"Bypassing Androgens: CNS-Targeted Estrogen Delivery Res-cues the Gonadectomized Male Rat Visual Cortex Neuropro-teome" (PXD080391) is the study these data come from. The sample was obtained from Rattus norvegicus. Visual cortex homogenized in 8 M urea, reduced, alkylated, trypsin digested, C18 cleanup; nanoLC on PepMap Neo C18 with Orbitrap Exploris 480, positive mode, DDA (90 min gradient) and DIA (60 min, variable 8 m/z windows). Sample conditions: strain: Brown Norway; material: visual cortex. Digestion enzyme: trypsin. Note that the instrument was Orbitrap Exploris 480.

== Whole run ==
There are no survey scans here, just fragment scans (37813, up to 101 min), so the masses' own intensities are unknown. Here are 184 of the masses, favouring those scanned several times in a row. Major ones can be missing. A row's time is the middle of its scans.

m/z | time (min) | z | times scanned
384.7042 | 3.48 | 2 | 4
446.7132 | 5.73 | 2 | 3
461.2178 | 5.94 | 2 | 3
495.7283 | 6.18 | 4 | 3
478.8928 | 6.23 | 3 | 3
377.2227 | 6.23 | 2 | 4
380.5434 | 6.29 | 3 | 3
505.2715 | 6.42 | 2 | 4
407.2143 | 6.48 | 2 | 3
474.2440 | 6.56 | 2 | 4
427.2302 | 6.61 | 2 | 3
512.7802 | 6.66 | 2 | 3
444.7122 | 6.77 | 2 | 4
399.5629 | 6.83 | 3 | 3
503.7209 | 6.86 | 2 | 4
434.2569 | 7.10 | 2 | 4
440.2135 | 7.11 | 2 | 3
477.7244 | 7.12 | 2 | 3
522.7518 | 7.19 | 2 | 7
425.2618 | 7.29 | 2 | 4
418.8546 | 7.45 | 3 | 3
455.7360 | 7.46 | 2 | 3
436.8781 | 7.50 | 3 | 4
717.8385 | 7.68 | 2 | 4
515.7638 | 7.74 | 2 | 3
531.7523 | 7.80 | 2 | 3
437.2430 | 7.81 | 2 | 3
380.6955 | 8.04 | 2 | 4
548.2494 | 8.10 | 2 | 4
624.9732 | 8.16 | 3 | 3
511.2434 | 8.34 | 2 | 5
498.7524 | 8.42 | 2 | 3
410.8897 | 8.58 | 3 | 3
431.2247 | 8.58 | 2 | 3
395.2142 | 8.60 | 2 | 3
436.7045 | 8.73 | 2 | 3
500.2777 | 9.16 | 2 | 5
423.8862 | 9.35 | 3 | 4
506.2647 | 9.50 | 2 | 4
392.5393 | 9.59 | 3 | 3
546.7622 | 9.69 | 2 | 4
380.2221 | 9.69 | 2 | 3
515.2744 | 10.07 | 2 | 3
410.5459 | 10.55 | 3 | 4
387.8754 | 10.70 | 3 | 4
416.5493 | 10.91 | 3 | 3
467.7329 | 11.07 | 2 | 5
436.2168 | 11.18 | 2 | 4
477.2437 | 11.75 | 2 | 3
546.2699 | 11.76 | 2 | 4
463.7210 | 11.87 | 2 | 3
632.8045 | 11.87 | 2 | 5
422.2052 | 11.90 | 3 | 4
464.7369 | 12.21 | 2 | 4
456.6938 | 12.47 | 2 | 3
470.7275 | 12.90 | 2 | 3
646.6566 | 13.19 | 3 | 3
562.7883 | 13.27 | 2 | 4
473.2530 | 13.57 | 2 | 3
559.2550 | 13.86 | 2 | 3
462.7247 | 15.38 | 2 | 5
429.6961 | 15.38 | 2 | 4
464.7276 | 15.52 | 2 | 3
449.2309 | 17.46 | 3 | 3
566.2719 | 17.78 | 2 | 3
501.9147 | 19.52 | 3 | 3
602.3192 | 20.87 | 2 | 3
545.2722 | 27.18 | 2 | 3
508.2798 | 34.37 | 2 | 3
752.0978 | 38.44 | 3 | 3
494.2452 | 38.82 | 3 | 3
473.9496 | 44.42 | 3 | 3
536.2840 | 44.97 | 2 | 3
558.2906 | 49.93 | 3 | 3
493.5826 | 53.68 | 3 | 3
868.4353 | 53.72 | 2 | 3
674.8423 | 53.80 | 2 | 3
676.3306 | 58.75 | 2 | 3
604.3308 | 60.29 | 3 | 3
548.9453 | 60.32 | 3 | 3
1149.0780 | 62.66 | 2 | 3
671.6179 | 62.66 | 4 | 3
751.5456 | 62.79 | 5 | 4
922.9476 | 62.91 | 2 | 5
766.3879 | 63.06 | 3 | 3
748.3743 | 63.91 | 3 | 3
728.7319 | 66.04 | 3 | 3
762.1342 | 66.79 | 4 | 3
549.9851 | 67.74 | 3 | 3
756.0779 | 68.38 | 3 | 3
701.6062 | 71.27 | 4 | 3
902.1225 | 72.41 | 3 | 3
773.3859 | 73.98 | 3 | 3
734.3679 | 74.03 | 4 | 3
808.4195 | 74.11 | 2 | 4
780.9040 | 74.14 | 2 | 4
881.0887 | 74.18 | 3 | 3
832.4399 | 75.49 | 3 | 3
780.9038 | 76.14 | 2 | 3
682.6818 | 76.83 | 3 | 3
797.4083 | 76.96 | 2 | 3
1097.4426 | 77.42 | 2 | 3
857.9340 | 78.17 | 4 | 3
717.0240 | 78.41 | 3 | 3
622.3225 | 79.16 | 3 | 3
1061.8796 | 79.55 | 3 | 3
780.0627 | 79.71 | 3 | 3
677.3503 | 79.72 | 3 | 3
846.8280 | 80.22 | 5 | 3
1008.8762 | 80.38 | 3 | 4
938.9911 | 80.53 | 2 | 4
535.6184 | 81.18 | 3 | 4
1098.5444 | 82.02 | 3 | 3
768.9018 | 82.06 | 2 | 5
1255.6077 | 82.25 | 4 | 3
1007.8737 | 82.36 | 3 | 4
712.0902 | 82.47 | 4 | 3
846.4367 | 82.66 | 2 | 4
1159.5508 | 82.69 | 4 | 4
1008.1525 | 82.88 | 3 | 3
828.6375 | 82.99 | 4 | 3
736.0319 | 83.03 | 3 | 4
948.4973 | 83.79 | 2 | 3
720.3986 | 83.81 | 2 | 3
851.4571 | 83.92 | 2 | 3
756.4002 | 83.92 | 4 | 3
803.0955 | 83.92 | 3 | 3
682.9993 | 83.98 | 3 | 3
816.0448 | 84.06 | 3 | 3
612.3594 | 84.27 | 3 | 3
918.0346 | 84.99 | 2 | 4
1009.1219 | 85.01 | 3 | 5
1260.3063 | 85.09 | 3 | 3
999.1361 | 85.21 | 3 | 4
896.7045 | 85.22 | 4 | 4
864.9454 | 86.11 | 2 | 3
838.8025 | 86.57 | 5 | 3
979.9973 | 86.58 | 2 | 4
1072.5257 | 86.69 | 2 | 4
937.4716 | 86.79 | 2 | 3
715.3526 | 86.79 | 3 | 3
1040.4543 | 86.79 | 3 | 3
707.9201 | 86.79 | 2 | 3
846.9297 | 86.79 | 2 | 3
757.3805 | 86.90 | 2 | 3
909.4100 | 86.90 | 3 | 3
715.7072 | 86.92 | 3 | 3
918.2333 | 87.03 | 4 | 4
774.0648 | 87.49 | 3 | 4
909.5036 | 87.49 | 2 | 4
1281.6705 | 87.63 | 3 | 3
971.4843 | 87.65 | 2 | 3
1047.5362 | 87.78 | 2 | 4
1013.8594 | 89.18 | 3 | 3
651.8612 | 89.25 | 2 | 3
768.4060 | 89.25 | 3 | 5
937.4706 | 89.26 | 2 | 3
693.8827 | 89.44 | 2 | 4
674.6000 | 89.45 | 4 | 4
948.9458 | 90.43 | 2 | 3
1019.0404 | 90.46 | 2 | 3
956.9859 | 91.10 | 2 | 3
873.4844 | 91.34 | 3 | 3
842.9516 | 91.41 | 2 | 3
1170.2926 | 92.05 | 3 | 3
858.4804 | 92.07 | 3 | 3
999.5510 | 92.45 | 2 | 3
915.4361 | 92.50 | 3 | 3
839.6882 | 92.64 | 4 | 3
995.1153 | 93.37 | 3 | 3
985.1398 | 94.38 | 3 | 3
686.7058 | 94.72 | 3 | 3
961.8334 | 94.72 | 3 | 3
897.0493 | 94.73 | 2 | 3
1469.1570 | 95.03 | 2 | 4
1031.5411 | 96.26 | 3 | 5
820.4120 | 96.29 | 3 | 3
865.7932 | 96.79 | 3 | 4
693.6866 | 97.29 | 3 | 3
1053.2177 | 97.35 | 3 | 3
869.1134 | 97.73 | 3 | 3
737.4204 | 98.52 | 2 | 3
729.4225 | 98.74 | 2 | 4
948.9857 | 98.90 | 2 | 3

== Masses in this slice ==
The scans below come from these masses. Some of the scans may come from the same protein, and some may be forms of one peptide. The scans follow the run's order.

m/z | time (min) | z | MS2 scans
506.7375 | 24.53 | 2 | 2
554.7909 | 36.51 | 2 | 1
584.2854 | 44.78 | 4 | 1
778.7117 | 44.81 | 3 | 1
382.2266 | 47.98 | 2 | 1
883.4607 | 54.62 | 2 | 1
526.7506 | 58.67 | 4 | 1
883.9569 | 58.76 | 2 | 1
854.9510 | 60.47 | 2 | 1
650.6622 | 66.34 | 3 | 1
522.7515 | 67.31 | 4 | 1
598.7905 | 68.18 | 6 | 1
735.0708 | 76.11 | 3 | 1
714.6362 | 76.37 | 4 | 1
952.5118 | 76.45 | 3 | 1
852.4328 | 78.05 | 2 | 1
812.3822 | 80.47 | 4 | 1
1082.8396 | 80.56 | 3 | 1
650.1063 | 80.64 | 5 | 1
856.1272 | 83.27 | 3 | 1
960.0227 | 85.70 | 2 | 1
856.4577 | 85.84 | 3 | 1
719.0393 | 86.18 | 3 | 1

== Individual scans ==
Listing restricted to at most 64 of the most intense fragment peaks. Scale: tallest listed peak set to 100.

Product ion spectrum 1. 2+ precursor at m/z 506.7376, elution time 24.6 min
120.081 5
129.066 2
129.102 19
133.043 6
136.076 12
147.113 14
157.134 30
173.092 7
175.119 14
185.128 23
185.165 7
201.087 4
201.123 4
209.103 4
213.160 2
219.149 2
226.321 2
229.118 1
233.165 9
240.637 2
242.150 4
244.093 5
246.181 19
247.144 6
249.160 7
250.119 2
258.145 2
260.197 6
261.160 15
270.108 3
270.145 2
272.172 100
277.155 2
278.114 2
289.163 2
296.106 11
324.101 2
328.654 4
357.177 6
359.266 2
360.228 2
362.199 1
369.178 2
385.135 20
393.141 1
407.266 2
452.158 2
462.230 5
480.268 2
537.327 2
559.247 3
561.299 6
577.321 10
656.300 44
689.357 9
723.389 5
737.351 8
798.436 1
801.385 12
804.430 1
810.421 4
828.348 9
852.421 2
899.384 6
Best candidate: LAGDPGDDPR [99%]
What each peak is: int(AG) at 129.07; a2 at 157.13; y1 at 175.12; b2 at 185.13; b3 at 242.15; int(AGD) at 244.09; int(GDP) at 270.11; y2 at 272.17; y6(2+) at 328.65; b4 at 357.18; int(DPGD) at 385.14; y5 at 559.25; y6 at 656.30; y8 at 828.35; y9 at 899.38

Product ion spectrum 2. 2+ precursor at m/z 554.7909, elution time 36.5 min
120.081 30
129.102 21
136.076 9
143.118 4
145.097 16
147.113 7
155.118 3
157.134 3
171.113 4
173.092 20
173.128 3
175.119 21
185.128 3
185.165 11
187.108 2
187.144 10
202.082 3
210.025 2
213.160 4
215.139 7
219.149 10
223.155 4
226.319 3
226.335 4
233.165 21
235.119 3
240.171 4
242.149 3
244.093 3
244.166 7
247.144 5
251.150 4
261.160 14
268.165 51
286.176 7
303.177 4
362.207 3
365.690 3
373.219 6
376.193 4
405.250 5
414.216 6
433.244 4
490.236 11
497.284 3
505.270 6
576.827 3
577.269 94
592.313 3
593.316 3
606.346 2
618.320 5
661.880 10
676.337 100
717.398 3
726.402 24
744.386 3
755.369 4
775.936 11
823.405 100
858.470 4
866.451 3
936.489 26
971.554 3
Best candidate: ATLFVSNNSR [99%]
What each peak is: immonium F at 120.08; a2 at 145.10; b2 at 173.09; y1 at 175.12; int(VS) at 187.11; int(TL-CO) at 187.14; int(SN) at 202.08; int(TL) at 215.14; int(FV-CO) at 219.15; int(LF-CO) at 233.17; int(FV) at 247.14; int(LF) at 261.16; b3-H2O at 268.17; b3 at 286.18; int(TLF) at 362.21; y3 at 376.19; a4 at 405.25; b4 at 433.24; y4 at 490.24; y5 at 577.27; y6 at 676.34; y7 at 823.41; y8 at 936.49

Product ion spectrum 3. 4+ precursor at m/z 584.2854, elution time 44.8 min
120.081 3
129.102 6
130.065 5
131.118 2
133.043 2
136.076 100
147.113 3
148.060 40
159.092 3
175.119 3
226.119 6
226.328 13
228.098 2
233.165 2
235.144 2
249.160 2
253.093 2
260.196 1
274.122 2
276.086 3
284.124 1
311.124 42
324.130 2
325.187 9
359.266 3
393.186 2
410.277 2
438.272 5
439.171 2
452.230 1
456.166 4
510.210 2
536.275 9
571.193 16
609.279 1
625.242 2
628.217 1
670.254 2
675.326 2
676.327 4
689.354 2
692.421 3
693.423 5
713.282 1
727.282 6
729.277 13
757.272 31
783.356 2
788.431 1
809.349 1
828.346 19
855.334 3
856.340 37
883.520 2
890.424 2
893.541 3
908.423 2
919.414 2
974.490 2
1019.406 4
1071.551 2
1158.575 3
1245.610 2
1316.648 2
Best candidate: EFKEAGEQVASSPADVAEKADR [90%]
What each peak is: immonium F at 120.08; y1 at 175.12; y8(2+) at 452.23; y10(2+) at 536.28; y6 at 689.35; y7 at 788.43; b8 at 919.41; y9 at 974.49; y10 at 1071.55; y11 at 1158.58; y12 at 1245.61; y13 at 1316.65
Further peaks fit a co-eluting peptide: SC[+57.0215]AHDWVYE, 2+, precursor 583.73. Ions: y1 at 148.06; y2 at 311.12; b4 at 456.17; b5 at 571.19; b6 at 757.27; b7 at 856.34; b8 at 1019.41

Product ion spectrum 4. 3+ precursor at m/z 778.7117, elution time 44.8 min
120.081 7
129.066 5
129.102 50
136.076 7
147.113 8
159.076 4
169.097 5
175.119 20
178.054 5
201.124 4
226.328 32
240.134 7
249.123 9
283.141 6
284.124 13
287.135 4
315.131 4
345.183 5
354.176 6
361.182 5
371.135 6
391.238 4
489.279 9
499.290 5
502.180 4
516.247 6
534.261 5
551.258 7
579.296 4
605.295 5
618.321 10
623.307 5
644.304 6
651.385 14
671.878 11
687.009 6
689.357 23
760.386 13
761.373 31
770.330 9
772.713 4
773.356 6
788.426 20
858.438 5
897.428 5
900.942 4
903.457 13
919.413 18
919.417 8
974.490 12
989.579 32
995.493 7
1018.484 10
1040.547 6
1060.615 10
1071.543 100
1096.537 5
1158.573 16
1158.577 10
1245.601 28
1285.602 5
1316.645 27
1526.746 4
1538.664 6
The same neutral mass as scan 3, at another charge and at about the same time. Recurring here: that scan's y1, y6, y7, y9, y10, y11, y12 and y13.
Best candidate: EFKEAGEQVASSPADVAEKADR [99%]
What each peak is: immonium F at 120.08; int(AG) at 129.07; int(AS) at 159.08; int(PA) at 169.10; y1 at 175.12; a2 at 249.12; int(PAD) at 284.12; int(GEQ) at 315.13; y6(2+) at 345.18; y3 at 361.18; y4 at 489.28; b4-H2O at 516.25; b4 at 534.26; b5 at 605.30; y5 at 618.32; y12(2+) at 623.31; b6-H2O at 644.30; y6 at 689.36; parent-H2O(3+) at 772.71; y7 at 788.43; y18(2+) at 900.94; y8 at 903.46; b8 at 919.42; y9 at 974.49; b9 at 1018.48; y10 at 1071.54; y11 at 1158.57; y12 at 1245.60; y13 at 1316.65; y15-NH3 at 1526.75

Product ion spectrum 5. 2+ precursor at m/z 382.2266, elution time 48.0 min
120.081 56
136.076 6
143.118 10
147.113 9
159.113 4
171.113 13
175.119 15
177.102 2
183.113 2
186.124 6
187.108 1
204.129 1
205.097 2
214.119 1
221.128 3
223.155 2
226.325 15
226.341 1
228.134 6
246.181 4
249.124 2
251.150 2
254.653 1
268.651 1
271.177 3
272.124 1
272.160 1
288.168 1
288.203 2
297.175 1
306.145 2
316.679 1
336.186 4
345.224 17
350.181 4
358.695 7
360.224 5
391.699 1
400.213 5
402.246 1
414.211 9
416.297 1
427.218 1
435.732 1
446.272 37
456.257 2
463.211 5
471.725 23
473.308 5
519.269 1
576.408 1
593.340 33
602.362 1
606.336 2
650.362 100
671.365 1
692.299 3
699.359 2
Best candidate: LGFTGLR [98%]
What each peak is: immonium F at 120.08; a2 at 143.12; b2 at 171.11; y1 at 175.12; int(GF-CO) at 177.10; int(GF) at 205.10; int(FT-CO) at 221.13; int(FT) at 249.12; y2-NH3 at 271.18; int(TGL) at 272.16; y5-H2O(2+) at 288.17; y2 at 288.20; y5(2+) at 297.18; int(GFT) at 306.15; y6-H2O(2+) at 316.68; y3 at 345.22; y4 at 446.27; y5 at 593.34; y6 at 650.36

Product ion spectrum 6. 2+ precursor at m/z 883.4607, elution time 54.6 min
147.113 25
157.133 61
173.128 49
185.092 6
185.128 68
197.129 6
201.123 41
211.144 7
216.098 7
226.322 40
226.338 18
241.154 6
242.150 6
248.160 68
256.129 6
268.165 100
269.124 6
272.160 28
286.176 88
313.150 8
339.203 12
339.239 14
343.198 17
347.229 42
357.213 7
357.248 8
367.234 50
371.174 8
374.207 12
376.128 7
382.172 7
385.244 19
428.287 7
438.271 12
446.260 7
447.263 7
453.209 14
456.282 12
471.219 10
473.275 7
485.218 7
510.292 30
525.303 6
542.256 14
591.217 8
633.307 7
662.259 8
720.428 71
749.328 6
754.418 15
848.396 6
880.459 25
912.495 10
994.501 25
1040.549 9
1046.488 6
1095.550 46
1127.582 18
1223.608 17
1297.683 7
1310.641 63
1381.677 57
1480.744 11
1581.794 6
Best candidate: AITVASQTNC[+57.0215]PLYVTK [99%]
What each peak is: y1 at 147.11; a2 at 157.13; int(TV-CO) at 173.13; b2 at 185.13; int(TV) at 201.12; int(PL) at 211.14; int(SQ) at 216.10; y2 at 248.16; b3-H2O at 268.17; int(TVA) at 272.16; b3 at 286.18; y3 at 347.23; a4 at 357.25; b4-H2O at 367.23; int(C[+57.0215]PL) at 371.17; int(PLY) at 374.21; int(TNC[+57.0215]) at 376.13; b4 at 385.24; a5 at 428.29; b5-H2O at 438.27; b5 at 456.28; int(PLYV) at 473.28; int(NC[+57.0215]PL) at 485.22; y4 at 510.29; b6-H2O at 525.30; y6 at 720.43; y7 at 880.46; y8 at 994.50; b10 at 1046.49; y9 at 1095.55; y10 at 1223.61; y11 at 1310.64; y12 at 1381.68; y13 at 1480.74; y14 at 1581.79

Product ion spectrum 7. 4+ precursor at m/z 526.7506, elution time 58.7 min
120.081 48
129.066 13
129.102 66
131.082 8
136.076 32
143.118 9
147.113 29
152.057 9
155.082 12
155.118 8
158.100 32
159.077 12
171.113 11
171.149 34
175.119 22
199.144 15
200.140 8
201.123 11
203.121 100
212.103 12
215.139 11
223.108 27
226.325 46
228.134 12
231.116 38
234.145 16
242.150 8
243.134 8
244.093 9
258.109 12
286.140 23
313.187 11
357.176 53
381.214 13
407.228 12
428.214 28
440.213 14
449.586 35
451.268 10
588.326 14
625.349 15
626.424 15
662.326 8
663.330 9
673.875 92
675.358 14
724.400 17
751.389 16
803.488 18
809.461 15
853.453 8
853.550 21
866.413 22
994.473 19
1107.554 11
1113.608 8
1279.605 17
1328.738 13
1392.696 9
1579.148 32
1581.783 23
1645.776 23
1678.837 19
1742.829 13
Best candidate: MVMPGGIDVHTHFQM[+15.9949]PYK [80%]; MVM[+15.9949]PGGIDVHTHFQMPYK [5%]
Same sequence; the site is what is uncertain.
What each peak is, taking the likeliest candidate: immonium F at 120.08; y1-H2O at 129.10; immonium Y at 136.08; y1 at 147.11; a2 at 203.12; int(PGG) at 212.10; int(GGI) at 228.13; b2 at 231.12; int(GID) at 286.14; y3 at 407.23; int(PGGID) at 440.21; y14-CH4SO at 1581.78; y14 at 1645.78; y15-CH4SO at 1678.84; y15 at 1742.83

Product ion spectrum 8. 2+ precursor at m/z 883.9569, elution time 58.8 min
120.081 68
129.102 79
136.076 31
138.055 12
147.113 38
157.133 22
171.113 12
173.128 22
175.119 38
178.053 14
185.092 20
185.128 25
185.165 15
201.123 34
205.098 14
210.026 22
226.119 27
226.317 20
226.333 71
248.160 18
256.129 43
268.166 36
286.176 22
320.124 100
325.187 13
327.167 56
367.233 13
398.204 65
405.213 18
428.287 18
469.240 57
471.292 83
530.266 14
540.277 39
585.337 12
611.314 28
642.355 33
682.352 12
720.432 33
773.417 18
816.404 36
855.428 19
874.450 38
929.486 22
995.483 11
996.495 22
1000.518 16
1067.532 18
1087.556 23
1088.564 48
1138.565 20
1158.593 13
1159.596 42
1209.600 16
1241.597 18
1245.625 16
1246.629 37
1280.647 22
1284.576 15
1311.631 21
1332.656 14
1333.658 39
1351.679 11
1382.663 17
Relative to scan 6, this peptide measures about 0.99 Da heavier. The peaks in common include scan 6's b2, b3, y1, y2 and y6. Moved by the same mass: that scan's y8 to 995.48, y11 to 1311.63, y12 to 1382.66.
Best candidate: AITVASQTN[+0.9840]C[+57.0215]PLYVTK [95%]
What each peak is: y1-H2O at 129.10; immonium Y at 136.08; y1 at 147.11; a2 at 157.13; b2 at 185.13; y2 at 248.16; b3-H2O at 268.17; b3 at 286.18; b4-H2O at 367.23; y6 at 720.43; y8 at 995.48; y11 at 1311.63; y12 at 1382.66

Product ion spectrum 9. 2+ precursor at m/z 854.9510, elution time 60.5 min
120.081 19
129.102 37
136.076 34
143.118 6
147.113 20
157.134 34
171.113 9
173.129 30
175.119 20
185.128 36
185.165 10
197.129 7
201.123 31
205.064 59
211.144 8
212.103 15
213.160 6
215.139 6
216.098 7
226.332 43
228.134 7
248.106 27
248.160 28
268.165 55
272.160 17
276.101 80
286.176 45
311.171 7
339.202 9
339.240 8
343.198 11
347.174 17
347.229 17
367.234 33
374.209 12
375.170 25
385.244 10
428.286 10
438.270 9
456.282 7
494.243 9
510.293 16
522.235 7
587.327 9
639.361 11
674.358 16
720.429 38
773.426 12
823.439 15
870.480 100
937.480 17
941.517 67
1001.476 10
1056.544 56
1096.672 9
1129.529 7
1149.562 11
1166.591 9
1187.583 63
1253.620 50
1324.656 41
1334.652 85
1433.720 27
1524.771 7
Against scan 6, the neutral mass is about 57.02 Da lighter. The peaks in common include that scan's b3, b4, b5, y1, y2, y3, y4 and y6. Shifted by that mass: scan 6's y7 to 823.44, y8 to 937.48, y10 to 1166.59, y11 to 1253.62, y12 to 1324.66.
Best candidate: AITVASQTNCPLYVTK [99%]
What each peak is: y1-H2O at 129.10; immonium Y at 136.08; y1 at 147.11; a2 at 157.13; b2 at 185.13; y2 at 248.16; b3-H2O at 268.17; int(TVA) at 272.16; b3 at 286.18; y3 at 347.23; b4-H2O at 367.23; int(PLY) at 374.21; b4 at 385.24; a5 at 428.29; b5-H2O at 438.27; b5 at 456.28; y4 at 510.29; y6 at 720.43; y7 at 823.44; y8 at 937.48; y10-NH3 at 1149.56; y10 at 1166.59; y11 at 1253.62; y12 at 1324.66; y14 at 1524.77

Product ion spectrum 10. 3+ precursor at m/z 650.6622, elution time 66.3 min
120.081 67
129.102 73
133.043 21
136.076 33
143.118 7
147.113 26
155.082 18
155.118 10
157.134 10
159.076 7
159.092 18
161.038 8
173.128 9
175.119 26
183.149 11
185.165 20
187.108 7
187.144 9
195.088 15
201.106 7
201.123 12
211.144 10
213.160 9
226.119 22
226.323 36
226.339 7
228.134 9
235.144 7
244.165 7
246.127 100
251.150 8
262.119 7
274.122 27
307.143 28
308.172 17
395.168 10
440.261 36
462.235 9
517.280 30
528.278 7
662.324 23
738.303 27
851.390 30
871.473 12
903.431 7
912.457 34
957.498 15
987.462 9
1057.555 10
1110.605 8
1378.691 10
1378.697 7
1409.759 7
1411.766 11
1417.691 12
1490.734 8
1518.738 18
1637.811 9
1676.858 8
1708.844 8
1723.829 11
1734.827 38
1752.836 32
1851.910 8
Best candidate: C[+57.0215]ILGQPSHWSGPLPIC[+57.0215]K [90%]
What each peak is: y1-H2O at 129.10; a1 at 133.04; y1 at 147.11; immonium W at 159.09; a2 at 246.13; b2 at 274.12; y2 at 307.14; y4 at 517.28; y8 at 871.47; y9 at 1057.56; y12 at 1378.69; y15 at 1676.86

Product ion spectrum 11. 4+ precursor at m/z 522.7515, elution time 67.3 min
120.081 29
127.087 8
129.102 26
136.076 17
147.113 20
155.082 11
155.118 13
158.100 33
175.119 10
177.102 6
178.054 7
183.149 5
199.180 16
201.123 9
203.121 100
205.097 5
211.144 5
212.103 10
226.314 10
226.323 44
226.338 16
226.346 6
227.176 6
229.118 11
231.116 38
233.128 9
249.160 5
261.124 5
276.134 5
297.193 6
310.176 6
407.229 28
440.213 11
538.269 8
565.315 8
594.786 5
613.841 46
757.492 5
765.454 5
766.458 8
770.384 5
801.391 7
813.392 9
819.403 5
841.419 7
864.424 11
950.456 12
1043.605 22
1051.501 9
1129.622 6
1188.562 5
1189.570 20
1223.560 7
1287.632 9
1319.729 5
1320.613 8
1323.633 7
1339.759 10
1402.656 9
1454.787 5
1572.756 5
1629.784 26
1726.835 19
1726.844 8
Best candidate: MVMPGGIDVHTHFQMPYK [99%]
What each peak is: immonium F at 120.08; int(PG-CO) at 127.09; y1-H2O at 129.10; immonium Y at 136.08; y1 at 147.11; int(PG) at 155.08; int(ID-CO) at 201.12; a2 at 203.12; int(PGG) at 212.10; int(ID) at 229.12; b2 at 231.12; y4-NH3(2+) at 261.12; int(FQ) at 276.13; y2 at 310.18; y3 at 407.23; int(PGGID) at 440.21; y4 at 538.27; y9(2+) at 594.79; y6 at 813.39; y7 at 950.46; y8 at 1051.50; y9 at 1188.56; y10 at 1287.63; y11 at 1402.66; y13 at 1572.76; y14 at 1629.78; y15 at 1726.84

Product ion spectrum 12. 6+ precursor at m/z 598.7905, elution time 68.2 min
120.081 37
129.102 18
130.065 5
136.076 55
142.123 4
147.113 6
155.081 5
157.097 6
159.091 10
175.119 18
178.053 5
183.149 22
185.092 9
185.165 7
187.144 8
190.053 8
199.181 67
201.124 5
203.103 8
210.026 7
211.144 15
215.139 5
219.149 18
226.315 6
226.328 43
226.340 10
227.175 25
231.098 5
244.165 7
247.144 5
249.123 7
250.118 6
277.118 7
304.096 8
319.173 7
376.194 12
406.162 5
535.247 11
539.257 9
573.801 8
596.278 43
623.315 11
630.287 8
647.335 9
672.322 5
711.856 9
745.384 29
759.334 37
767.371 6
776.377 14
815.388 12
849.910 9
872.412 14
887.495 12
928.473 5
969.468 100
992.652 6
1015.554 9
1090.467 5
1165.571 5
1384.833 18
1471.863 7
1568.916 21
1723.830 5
Best candidate: LTEAC[+57.0215]AHLRDPDC[+57.0215]LLVATDRDPWHPLTDGSR [90%]
What each peak is: immonium W at 159.09; y1 at 175.12; a2 at 187.14; b2 at 215.14; y3 at 319.17; y5 at 535.25; y7 at 745.38; y13-H2O(2+) at 767.37; y10 at 1165.57; y15 at 1723.83
Further peaks fit a co-eluting peptide: LLPLEEYYR, 2+, precursor 598.32. Ions: b2 at 227.18; y4 at 630.29; y5 at 759.33; y6 at 872.41; y7 at 969.47

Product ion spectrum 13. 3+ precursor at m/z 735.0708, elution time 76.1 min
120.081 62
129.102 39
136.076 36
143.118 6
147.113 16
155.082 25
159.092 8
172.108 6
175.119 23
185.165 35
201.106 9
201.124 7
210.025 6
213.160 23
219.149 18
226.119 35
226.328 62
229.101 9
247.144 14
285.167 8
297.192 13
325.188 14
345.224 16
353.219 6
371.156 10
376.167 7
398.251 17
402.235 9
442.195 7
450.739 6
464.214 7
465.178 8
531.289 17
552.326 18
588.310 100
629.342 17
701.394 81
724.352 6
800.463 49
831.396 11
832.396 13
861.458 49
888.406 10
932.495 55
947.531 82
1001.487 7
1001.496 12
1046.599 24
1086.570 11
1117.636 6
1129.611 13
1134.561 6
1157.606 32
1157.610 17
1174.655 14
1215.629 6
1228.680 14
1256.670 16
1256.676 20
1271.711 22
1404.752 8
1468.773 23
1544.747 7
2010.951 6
Best candidate: QRLPGPPDAPGAVFVLGGEGLR [99%]
What each peak is: immonium F at 120.08; int(PG) at 155.08; y1 at 175.12; int(VL-CO) at 185.17; int(VL) at 213.16; int(VF-CO) at 219.15; int(APG) at 226.12; int(VF) at 247.14; b2 at 285.17; int(PGAV) at 325.19; y3 at 345.22; b3 at 398.25; int(PGPPD) at 464.21; y5 at 531.29; b5 at 552.33; y6 at 588.31; y7 at 701.39; y8 at 800.46; b8 at 861.46; b9 at 932.50; y9 at 947.53; y10 at 1046.60; b11 at 1086.57; y11 at 1117.64; a12 at 1129.61; b12 at 1157.61; y12 at 1174.66; a13 at 1228.68; b13 at 1256.68; y13 at 1271.71

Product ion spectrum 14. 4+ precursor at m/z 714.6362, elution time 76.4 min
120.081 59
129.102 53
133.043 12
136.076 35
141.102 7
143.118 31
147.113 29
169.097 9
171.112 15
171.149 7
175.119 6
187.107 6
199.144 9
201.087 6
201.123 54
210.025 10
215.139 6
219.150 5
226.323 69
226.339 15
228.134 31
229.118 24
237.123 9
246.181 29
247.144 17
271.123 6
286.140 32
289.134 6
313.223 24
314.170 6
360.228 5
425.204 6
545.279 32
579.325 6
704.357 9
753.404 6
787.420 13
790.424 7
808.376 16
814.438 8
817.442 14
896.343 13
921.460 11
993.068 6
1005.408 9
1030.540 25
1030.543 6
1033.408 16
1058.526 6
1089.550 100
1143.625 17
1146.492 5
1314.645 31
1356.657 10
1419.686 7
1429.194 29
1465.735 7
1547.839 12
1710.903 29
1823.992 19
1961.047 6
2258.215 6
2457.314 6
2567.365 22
Best candidate: DLGLAQDSATSTKTPILLGSVAHQIYR [90%]
What each peak is: immonium Y at 136.08; y1 at 175.12; a2 at 201.12; b2 at 229.12; b3 at 286.14; y4 at 579.33; y21(3+) at 753.40; y6 at 787.42; y18(2+) at 993.07; y9 at 1030.54; y10 at 1143.63; y21 at 2258.22; y23 at 2457.31
Further peaks fit a co-eluting peptide: AVGIPALGFSPMNR, 2+, precursor 715.38. Ions: b2 at 171.11; b3 at 228.13; y7 at 808.38; y8 at 921.46; y10 at 1089.55

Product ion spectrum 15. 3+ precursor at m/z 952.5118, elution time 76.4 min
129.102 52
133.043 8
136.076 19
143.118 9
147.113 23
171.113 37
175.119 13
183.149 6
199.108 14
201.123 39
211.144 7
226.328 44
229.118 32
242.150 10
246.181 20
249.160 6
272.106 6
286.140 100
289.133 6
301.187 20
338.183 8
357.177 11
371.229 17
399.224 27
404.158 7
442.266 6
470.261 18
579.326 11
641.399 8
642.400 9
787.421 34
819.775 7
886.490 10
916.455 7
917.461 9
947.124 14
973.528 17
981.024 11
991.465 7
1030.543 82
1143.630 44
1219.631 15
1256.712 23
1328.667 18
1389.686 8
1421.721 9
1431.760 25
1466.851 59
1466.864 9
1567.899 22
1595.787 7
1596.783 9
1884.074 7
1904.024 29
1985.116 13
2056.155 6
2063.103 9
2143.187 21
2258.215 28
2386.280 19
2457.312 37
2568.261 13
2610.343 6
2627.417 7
Same neutral mass as scan 14, in a different charge state and at about the same time. Shared peaks include that scan's b3, y1, y4, y6, y9, y10, y21 and y23.
Best candidate: DLGLAQDSATSTKTPILLGSVAHQIYR [99%]
What each peak is: immonium Y at 136.08; int(LG-CO) at 143.12; int(LG) at 171.11; y1 at 175.12; int(PI-CO) at 183.15; int(TP) at 199.11; a2 at 201.12; int(PI) at 211.14; b2 at 229.12; int(QI) at 242.15; b3 at 286.14; y2 at 338.18; a4 at 371.23; b4 at 399.22; a5 at 442.27; b5 at 470.26; y4 at 579.33; y6 at 787.42; y7 at 886.49; y8 at 973.53; y9 at 1030.54; y10 at 1143.63; y11 at 1256.71; b14 at 1389.69; y13 at 1466.85; y14 at 1567.90; y17 at 1884.07; y18 at 1985.12; y19 at 2056.16; y20 at 2143.19; y21 at 2258.22; y22 at 2386.28; y23 at 2457.31; y25 at 2627.42

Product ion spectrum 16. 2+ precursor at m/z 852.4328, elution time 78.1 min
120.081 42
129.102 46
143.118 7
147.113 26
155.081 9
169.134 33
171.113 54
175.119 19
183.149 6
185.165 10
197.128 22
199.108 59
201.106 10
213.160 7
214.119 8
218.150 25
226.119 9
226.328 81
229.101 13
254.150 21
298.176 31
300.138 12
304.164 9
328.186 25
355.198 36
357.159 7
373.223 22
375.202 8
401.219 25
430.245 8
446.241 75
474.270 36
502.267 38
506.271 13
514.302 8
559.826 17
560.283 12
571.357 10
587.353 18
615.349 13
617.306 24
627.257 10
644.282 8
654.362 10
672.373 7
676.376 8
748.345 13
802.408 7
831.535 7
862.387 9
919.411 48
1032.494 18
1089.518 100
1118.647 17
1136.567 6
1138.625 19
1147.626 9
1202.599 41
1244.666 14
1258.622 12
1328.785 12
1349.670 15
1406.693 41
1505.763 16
Best candidate: TPVGFIGLGNMGNPMAK [99%]
What each peak is: immonium F at 120.08; y1-H2O at 129.10; y1 at 147.11; int(PV-CO) at 169.13; a2 at 171.11; int(PV) at 197.13; b2 at 199.11; int(PM-CO) at 201.11; y2 at 218.15; int(PM) at 229.10; int(PVG) at 254.15; b3 at 298.18; int(PMA) at 300.14; int(VGF) at 304.16; b4 at 355.20; int(GFIG) at 375.20; int(PVGF) at 401.22; y4 at 446.24; a5 at 474.27; b5 at 502.27; int(PVGFI) at 514.30; y5 at 560.28; a6 at 587.35; b6 at 615.35; y6 at 617.31; b7-H2O at 654.36; b7 at 672.37; y7 at 748.35; y8 at 862.39; y9 at 919.41; y10 at 1032.49; y11 at 1089.52; y12 at 1202.60; b13 at 1258.62; y13 at 1349.67; y14 at 1406.69; y15 at 1505.76

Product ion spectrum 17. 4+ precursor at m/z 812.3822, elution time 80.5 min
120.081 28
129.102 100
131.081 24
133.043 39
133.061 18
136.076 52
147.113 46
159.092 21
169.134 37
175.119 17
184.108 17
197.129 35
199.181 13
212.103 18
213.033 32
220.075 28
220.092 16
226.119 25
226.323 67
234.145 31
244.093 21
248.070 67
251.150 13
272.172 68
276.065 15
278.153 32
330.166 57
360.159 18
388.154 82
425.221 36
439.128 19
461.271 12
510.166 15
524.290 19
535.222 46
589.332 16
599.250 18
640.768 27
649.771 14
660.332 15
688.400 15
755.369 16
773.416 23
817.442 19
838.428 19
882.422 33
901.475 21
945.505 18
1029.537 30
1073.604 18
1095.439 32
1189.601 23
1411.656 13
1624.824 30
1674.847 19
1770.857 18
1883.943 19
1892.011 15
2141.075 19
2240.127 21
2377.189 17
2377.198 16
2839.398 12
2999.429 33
Best candidate: SC[+57.0215]C[+57.0215]DYALHVDITHWNDSVKQEVQNLSK [99%]
What each peak is: y1-H2O at 129.10; immonium C(cam) at 133.04; immonium Y at 136.08; y1 at 147.11; immonium W at 159.09; a2 at 220.08; y2 at 234.15; b2 at 248.07; int(DIT) at 330.17; int(C[+57.0215]DY) at 439.13; y4 at 461.27; int(C[+57.0215]DYA) at 510.17; y5 at 589.33; y6 at 688.40; y7 at 817.44; y8 at 945.51; y9 at 1073.60; y14 at 1674.85; y18 at 2141.08; y19 at 2240.13; y20 at 2377.19; y24 at 2839.40; y25 at 2999.43

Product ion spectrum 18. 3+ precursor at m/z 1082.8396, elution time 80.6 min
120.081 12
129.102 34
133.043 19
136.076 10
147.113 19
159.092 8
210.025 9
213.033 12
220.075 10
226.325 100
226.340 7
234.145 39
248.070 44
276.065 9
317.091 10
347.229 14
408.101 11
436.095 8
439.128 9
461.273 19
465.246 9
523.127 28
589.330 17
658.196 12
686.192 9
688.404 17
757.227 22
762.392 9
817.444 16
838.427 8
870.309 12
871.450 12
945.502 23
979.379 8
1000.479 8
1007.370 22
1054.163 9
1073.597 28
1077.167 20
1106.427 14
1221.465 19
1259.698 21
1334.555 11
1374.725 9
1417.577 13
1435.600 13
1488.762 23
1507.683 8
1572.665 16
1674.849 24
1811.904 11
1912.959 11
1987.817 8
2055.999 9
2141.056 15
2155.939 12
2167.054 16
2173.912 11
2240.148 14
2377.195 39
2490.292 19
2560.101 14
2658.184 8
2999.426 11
The same neutral mass as scan 17, at another charge and at about the same time. Recurring here: that scan's y7, y8, y9, y14, y18, y19, y20 and y25.
Best candidate: SC[+57.0215]C[+57.0215]DYALHVDITHWNDSVKQEVQNLSK [99%]
What each peak is: y1-H2O at 129.10; immonium C(cam) at 133.04; immonium Y at 136.08; y1 at 147.11; immonium W at 159.09; a2 at 220.08; y2 at 234.15; b2 at 248.07; int(C[+57.0215]D) at 276.07; y3 at 347.23; b3 at 408.10; int(C[+57.0215]C[+57.0215]D) at 436.10; int(C[+57.0215]DY) at 439.13; y4 at 461.27; int(LHVD) at 465.25; b4 at 523.13; y5 at 589.33; a5 at 658.20; b5 at 686.19; y6 at 688.40; b6 at 757.23; y7 at 817.44; b7 at 870.31; y8 at 945.50; a8 at 979.38; y25(3+) at 1000.48; b8 at 1007.37; y9 at 1073.60; parent-NH3(3+) at 1077.17; b9 at 1106.43; b10 at 1221.47; y11 at 1259.70; b11 at 1334.56; y12 at 1374.73; b12-H2O at 1417.58; b12 at 1435.60; y13 at 1488.76; b13 at 1572.67; y14 at 1674.85; y15 at 1811.90; y16 at 1912.96; b16 at 1987.82; y18 at 2141.06; b18 at 2173.91; y19 at 2240.15; y20 at 2377.20; y21 at 2490.29; b22 at 2658.18; y25 at 2999.43

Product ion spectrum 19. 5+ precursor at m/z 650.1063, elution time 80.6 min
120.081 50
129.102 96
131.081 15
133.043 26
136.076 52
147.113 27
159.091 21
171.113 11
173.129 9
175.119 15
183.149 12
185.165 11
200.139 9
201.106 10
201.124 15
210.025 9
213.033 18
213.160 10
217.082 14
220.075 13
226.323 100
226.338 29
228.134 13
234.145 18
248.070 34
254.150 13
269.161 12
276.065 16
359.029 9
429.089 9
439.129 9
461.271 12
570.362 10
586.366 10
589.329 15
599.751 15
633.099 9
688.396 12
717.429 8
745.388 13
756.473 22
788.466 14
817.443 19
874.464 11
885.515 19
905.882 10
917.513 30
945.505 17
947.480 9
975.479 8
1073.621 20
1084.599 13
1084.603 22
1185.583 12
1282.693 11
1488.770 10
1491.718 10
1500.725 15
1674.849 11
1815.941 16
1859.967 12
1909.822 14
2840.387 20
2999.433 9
The same neutral mass as scan 18, at another charge and at about the same time. Recurring here: scan 18's y4, y5, y6, y7, y8, y13, y14 and y25.
Best candidate: SC[+57.0215]C[+57.0215]DYALHVDITHWNDSVKQEVQNLSK [90%]
What each peak is: y1-H2O at 129.10; immonium C(cam) at 133.04; immonium Y at 136.08; y1 at 147.11; immonium W at 159.09; a2 at 220.08; y2 at 234.15; b2 at 248.07; int(C[+57.0215]DY) at 439.13; y4 at 461.27; y5 at 589.33; y6 at 688.40; y7 at 817.44; y8 at 945.51; y13 at 1488.77; y25-NH3(2+) at 1491.72; y14 at 1674.85; y25 at 2999.43

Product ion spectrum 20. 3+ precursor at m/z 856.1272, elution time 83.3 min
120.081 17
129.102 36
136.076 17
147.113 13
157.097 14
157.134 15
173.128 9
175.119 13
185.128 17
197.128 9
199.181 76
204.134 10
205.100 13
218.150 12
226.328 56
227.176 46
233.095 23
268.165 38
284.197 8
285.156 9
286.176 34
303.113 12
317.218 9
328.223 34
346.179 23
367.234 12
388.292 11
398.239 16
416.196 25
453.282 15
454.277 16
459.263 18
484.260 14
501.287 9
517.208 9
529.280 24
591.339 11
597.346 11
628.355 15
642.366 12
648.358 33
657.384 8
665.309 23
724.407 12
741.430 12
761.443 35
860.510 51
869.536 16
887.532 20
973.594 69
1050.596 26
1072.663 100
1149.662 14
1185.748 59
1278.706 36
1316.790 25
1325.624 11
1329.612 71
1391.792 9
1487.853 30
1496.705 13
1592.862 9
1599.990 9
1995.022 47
Best candidate: IITMLPSSMNSIEVYSGANGILKK [99%]
What each peak is: y1-H2O at 129.10; immonium Y at 136.08; y1 at 147.11; a2 at 199.18; b2 at 227.18; int(GIL) at 284.20; int(NGI) at 285.16; b3 at 328.22; int(ITM) at 346.18; y3 at 388.29; int(NGIL) at 398.24; b4 at 459.26; int(PSSMN) at 517.21; y9 at 887.53; y10 at 1050.60; y11 at 1149.66; y12 at 1278.71; y13 at 1391.79; y15 at 1592.86; y19 at 1995.02

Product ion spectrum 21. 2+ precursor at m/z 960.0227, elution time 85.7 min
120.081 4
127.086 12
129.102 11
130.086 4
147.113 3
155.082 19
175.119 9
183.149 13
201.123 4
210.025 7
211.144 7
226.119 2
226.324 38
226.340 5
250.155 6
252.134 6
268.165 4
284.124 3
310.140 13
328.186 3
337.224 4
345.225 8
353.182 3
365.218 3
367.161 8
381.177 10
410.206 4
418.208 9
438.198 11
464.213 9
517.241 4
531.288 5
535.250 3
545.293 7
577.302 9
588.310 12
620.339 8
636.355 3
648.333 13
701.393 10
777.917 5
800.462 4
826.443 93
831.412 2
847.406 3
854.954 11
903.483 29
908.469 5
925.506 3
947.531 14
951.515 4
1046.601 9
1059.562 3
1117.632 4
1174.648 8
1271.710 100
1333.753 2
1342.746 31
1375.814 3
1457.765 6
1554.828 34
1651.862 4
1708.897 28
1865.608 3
Against scan 13, the neutral mass is about 284.16 Da lighter. Shared peaks include that scan's y6, y7, y8, y9, y10, y11, y12 and y13. Shifted by that mass: scan 13's b5 to 268.17 (b3 here), b8 to 577.30 (b6 here), b9 to 648.33 (b7 here).
Best candidate: LPGPPDAPGAVFVLGGEGLR [99%]
What each peak is: immonium F at 120.08; int(PG-CO) at 127.09; int(PG) at 155.08; y1 at 175.12; a2 at 183.15; b2 at 211.14; int(APG) at 226.12; b3-H2O at 250.16; int(PGP) at 252.13; b3 at 268.17; int(PDA) at 284.12; int(PPD) at 310.14; a4 at 337.22; y3 at 345.23; b4 at 365.22; int(GPPD) at 367.16; int(PPDA) at 381.18; int(PDAPG) at 438.20; int(PGPPD) at 464.21; y5 at 531.29; int(PGPPDA) at 535.25; b6 at 577.30; y6 at 588.31; a7 at 620.34; y13(2+) at 636.36; b7 at 648.33; y7 at 701.39; y16(2+) at 777.92; y8 at 800.46; y17(2+) at 826.44; y18(2+) at 854.95; y19(2+) at 903.48; y9 at 947.53; parent-NH3(2+) at 951.52; y10 at 1046.60; y11 at 1117.63; y12 at 1174.65; y13 at 1271.71; y14 at 1342.75; y15 at 1457.77; y16 at 1554.83; y18 at 1708.90

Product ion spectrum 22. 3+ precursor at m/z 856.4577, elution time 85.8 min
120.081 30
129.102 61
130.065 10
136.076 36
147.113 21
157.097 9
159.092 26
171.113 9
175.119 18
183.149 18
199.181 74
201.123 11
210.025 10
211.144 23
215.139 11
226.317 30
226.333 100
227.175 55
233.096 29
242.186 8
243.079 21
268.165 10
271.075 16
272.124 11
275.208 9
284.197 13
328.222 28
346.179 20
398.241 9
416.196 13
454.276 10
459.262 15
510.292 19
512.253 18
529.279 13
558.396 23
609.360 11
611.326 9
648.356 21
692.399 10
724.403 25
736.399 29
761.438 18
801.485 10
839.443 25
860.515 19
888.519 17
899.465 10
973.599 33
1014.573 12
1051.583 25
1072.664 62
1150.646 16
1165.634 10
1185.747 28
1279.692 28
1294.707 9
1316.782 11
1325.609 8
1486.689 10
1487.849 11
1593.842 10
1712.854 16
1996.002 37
Compared with scan 20, the neutral mass is about 0.99 Da heavier. Shared peaks include scan 20's b2, b3, b4 and y1. Shifted by that mass: that scan's y9 to 888.52, y10 to 1051.58, y11 to 1150.65, y12 to 1279.69, y15 to 1593.84.
Best candidate: IITMLPSSMNSIEVYSGAN[+0.9840]GILKK [85%]
What each peak is: y1-H2O at 129.10; immonium Y at 136.08; y1 at 147.11; a2 at 199.18; b2 at 227.18; int(PSS) at 272.12; y2 at 275.21; int(GIL) at 284.20; b3 at 328.22; int(ITM) at 346.18; b4 at 459.26; y5 at 558.40; y8 at 801.49; y9 at 888.52; y10 at 1051.58; y11 at 1150.65; y12 at 1279.69; y15 at 1593.84; y19 at 1996.00

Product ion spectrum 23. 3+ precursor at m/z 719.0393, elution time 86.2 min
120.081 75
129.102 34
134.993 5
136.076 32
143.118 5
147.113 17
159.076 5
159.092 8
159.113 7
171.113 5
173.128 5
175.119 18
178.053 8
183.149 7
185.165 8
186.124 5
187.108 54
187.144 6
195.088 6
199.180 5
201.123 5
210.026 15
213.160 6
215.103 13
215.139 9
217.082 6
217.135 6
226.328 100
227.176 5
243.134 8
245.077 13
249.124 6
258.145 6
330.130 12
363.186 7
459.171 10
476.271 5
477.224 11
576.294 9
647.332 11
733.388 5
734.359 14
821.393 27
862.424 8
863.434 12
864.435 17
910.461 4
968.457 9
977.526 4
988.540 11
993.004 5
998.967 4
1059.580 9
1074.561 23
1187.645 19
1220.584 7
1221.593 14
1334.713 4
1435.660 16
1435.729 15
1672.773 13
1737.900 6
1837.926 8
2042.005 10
Compared with scan 5, the neutral mass is about 1391.66 Da heavier. The peaks in common include scan 5's b2 and y1. Shifted by that mass, divided by the ion's charge: that scan's y4 to 1837.93 (y17 here), y5(2+) to 993.00 (y18(2+) here), y6 to 2042.01 (y19 here).
Best candidate: LGFTGLRAEELFSSAVC[+57.0215]AAR [99%]
What each peak is: immonium F at 120.08; a2 at 143.12; b2 at 171.11; y1 at 175.12; int(SAV) at 258.15; int(AEE) at 330.13; y4 at 477.22; y5 at 576.29; y6 at 647.33; y7 at 734.36; y8 at 821.39; y17-H2O(2+) at 910.46; y9 at 968.46; y18(2+) at 993.00; b10 at 1074.56; b11 at 1187.65; b12 at 1334.71; y17 at 1837.93; y19 at 2042.01

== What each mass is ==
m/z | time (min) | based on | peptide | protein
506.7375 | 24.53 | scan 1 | LAGDPGDDPR | Pdxp
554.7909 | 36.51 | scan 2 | ATLFVSNNSR | Pdxp
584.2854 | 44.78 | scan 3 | EFKEAGEQVASSPADVAEKADR | Hibadh
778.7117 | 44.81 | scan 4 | EFKEAGEQVASSPADVAEKADR | Hibadh
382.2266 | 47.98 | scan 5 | LGFTGLR | Pdxp
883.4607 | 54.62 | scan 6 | AITVASQTNC[+57.0215]PLYVTK | Dpysl3
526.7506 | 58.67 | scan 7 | MVMPGGIDVHTHFQM[+15.9949]PYK (site uncertain) | Dpysl3
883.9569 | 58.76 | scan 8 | AITVASQTN[+0.9840]C[+57.0215]PLYVTK | Dpysl3
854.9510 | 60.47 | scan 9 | AITVASQTNCPLYVTK | Dpysl3
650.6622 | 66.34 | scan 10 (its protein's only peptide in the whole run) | C[+57.0215]ILGQPSHWSGPLPIC[+57.0215]K | Sez6l (rests on one peptide)
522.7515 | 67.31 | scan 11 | MVMPGGIDVHTHFQMPYK | Dpysl3
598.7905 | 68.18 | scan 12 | LTEAC[+57.0215]AHLRDPDC[+57.0215]LLVATDRDPWHPLTDGSR | Pdxp
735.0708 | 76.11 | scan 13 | QRLPGPPDAPGAVFVLGGEGLR | Pdxp
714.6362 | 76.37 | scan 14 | DLGLAQDSATSTKTPILLGSVAHQIYR | Hibadh
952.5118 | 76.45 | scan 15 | DLGLAQDSATSTKTPILLGSVAHQIYR | Hibadh
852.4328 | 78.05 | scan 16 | TPVGFIGLGNMGNPMAK | Hibadh
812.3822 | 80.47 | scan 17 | SC[+57.0215]C[+57.0215]DYALHVDITHWNDSVKQEVQNLSK | Dpysl3
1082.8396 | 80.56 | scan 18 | SC[+57.0215]C[+57.0215]DYALHVDITHWNDSVKQEVQNLSK | Dpysl3
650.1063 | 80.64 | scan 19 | SC[+57.0215]C[+57.0215]DYALHVDITHWNDSVKQEVQNLSK | Dpysl3
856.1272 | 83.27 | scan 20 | IITMLPSSMNSIEVYSGANGILKK | Hibadh
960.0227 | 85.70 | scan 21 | LPGPPDAPGAVFVLGGEGLR | Pdxp
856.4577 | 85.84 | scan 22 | IITMLPSSMNSIEVYSGAN[+0.9840]GILKK | Hibadh
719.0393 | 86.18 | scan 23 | LGFTGLRAEELFSSAVC[+57.0215]AAR | Pdxp

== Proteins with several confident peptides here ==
- Scans 1, 2, 5, 12, 13, 21 and 23: 7 peptides of Chronophin (Pdxp, Q8VD52). These scans cover residues 53-62, 75-94, 98-119, 129-138 and 155-185 of its 309 residues.
- Scans 3, 4, 14, 15, 16, 20 and 22: 4 peptides of 3-hydroxyisobutyrate dehydrogenase, mitochondrial (Hibadh, P29266). These scans cover residues 39-55, 76-121 and 284-310 of its 335 residues.
- Scans 6, 7, 8, 9, 11, 17, 18 and 19: 3 peptides of Dihydropyrimidinase-related protein 3 (Dpysl3, Q62952). These scans cover residues 64-81, 131-157 and 239-254 of its 570 residues.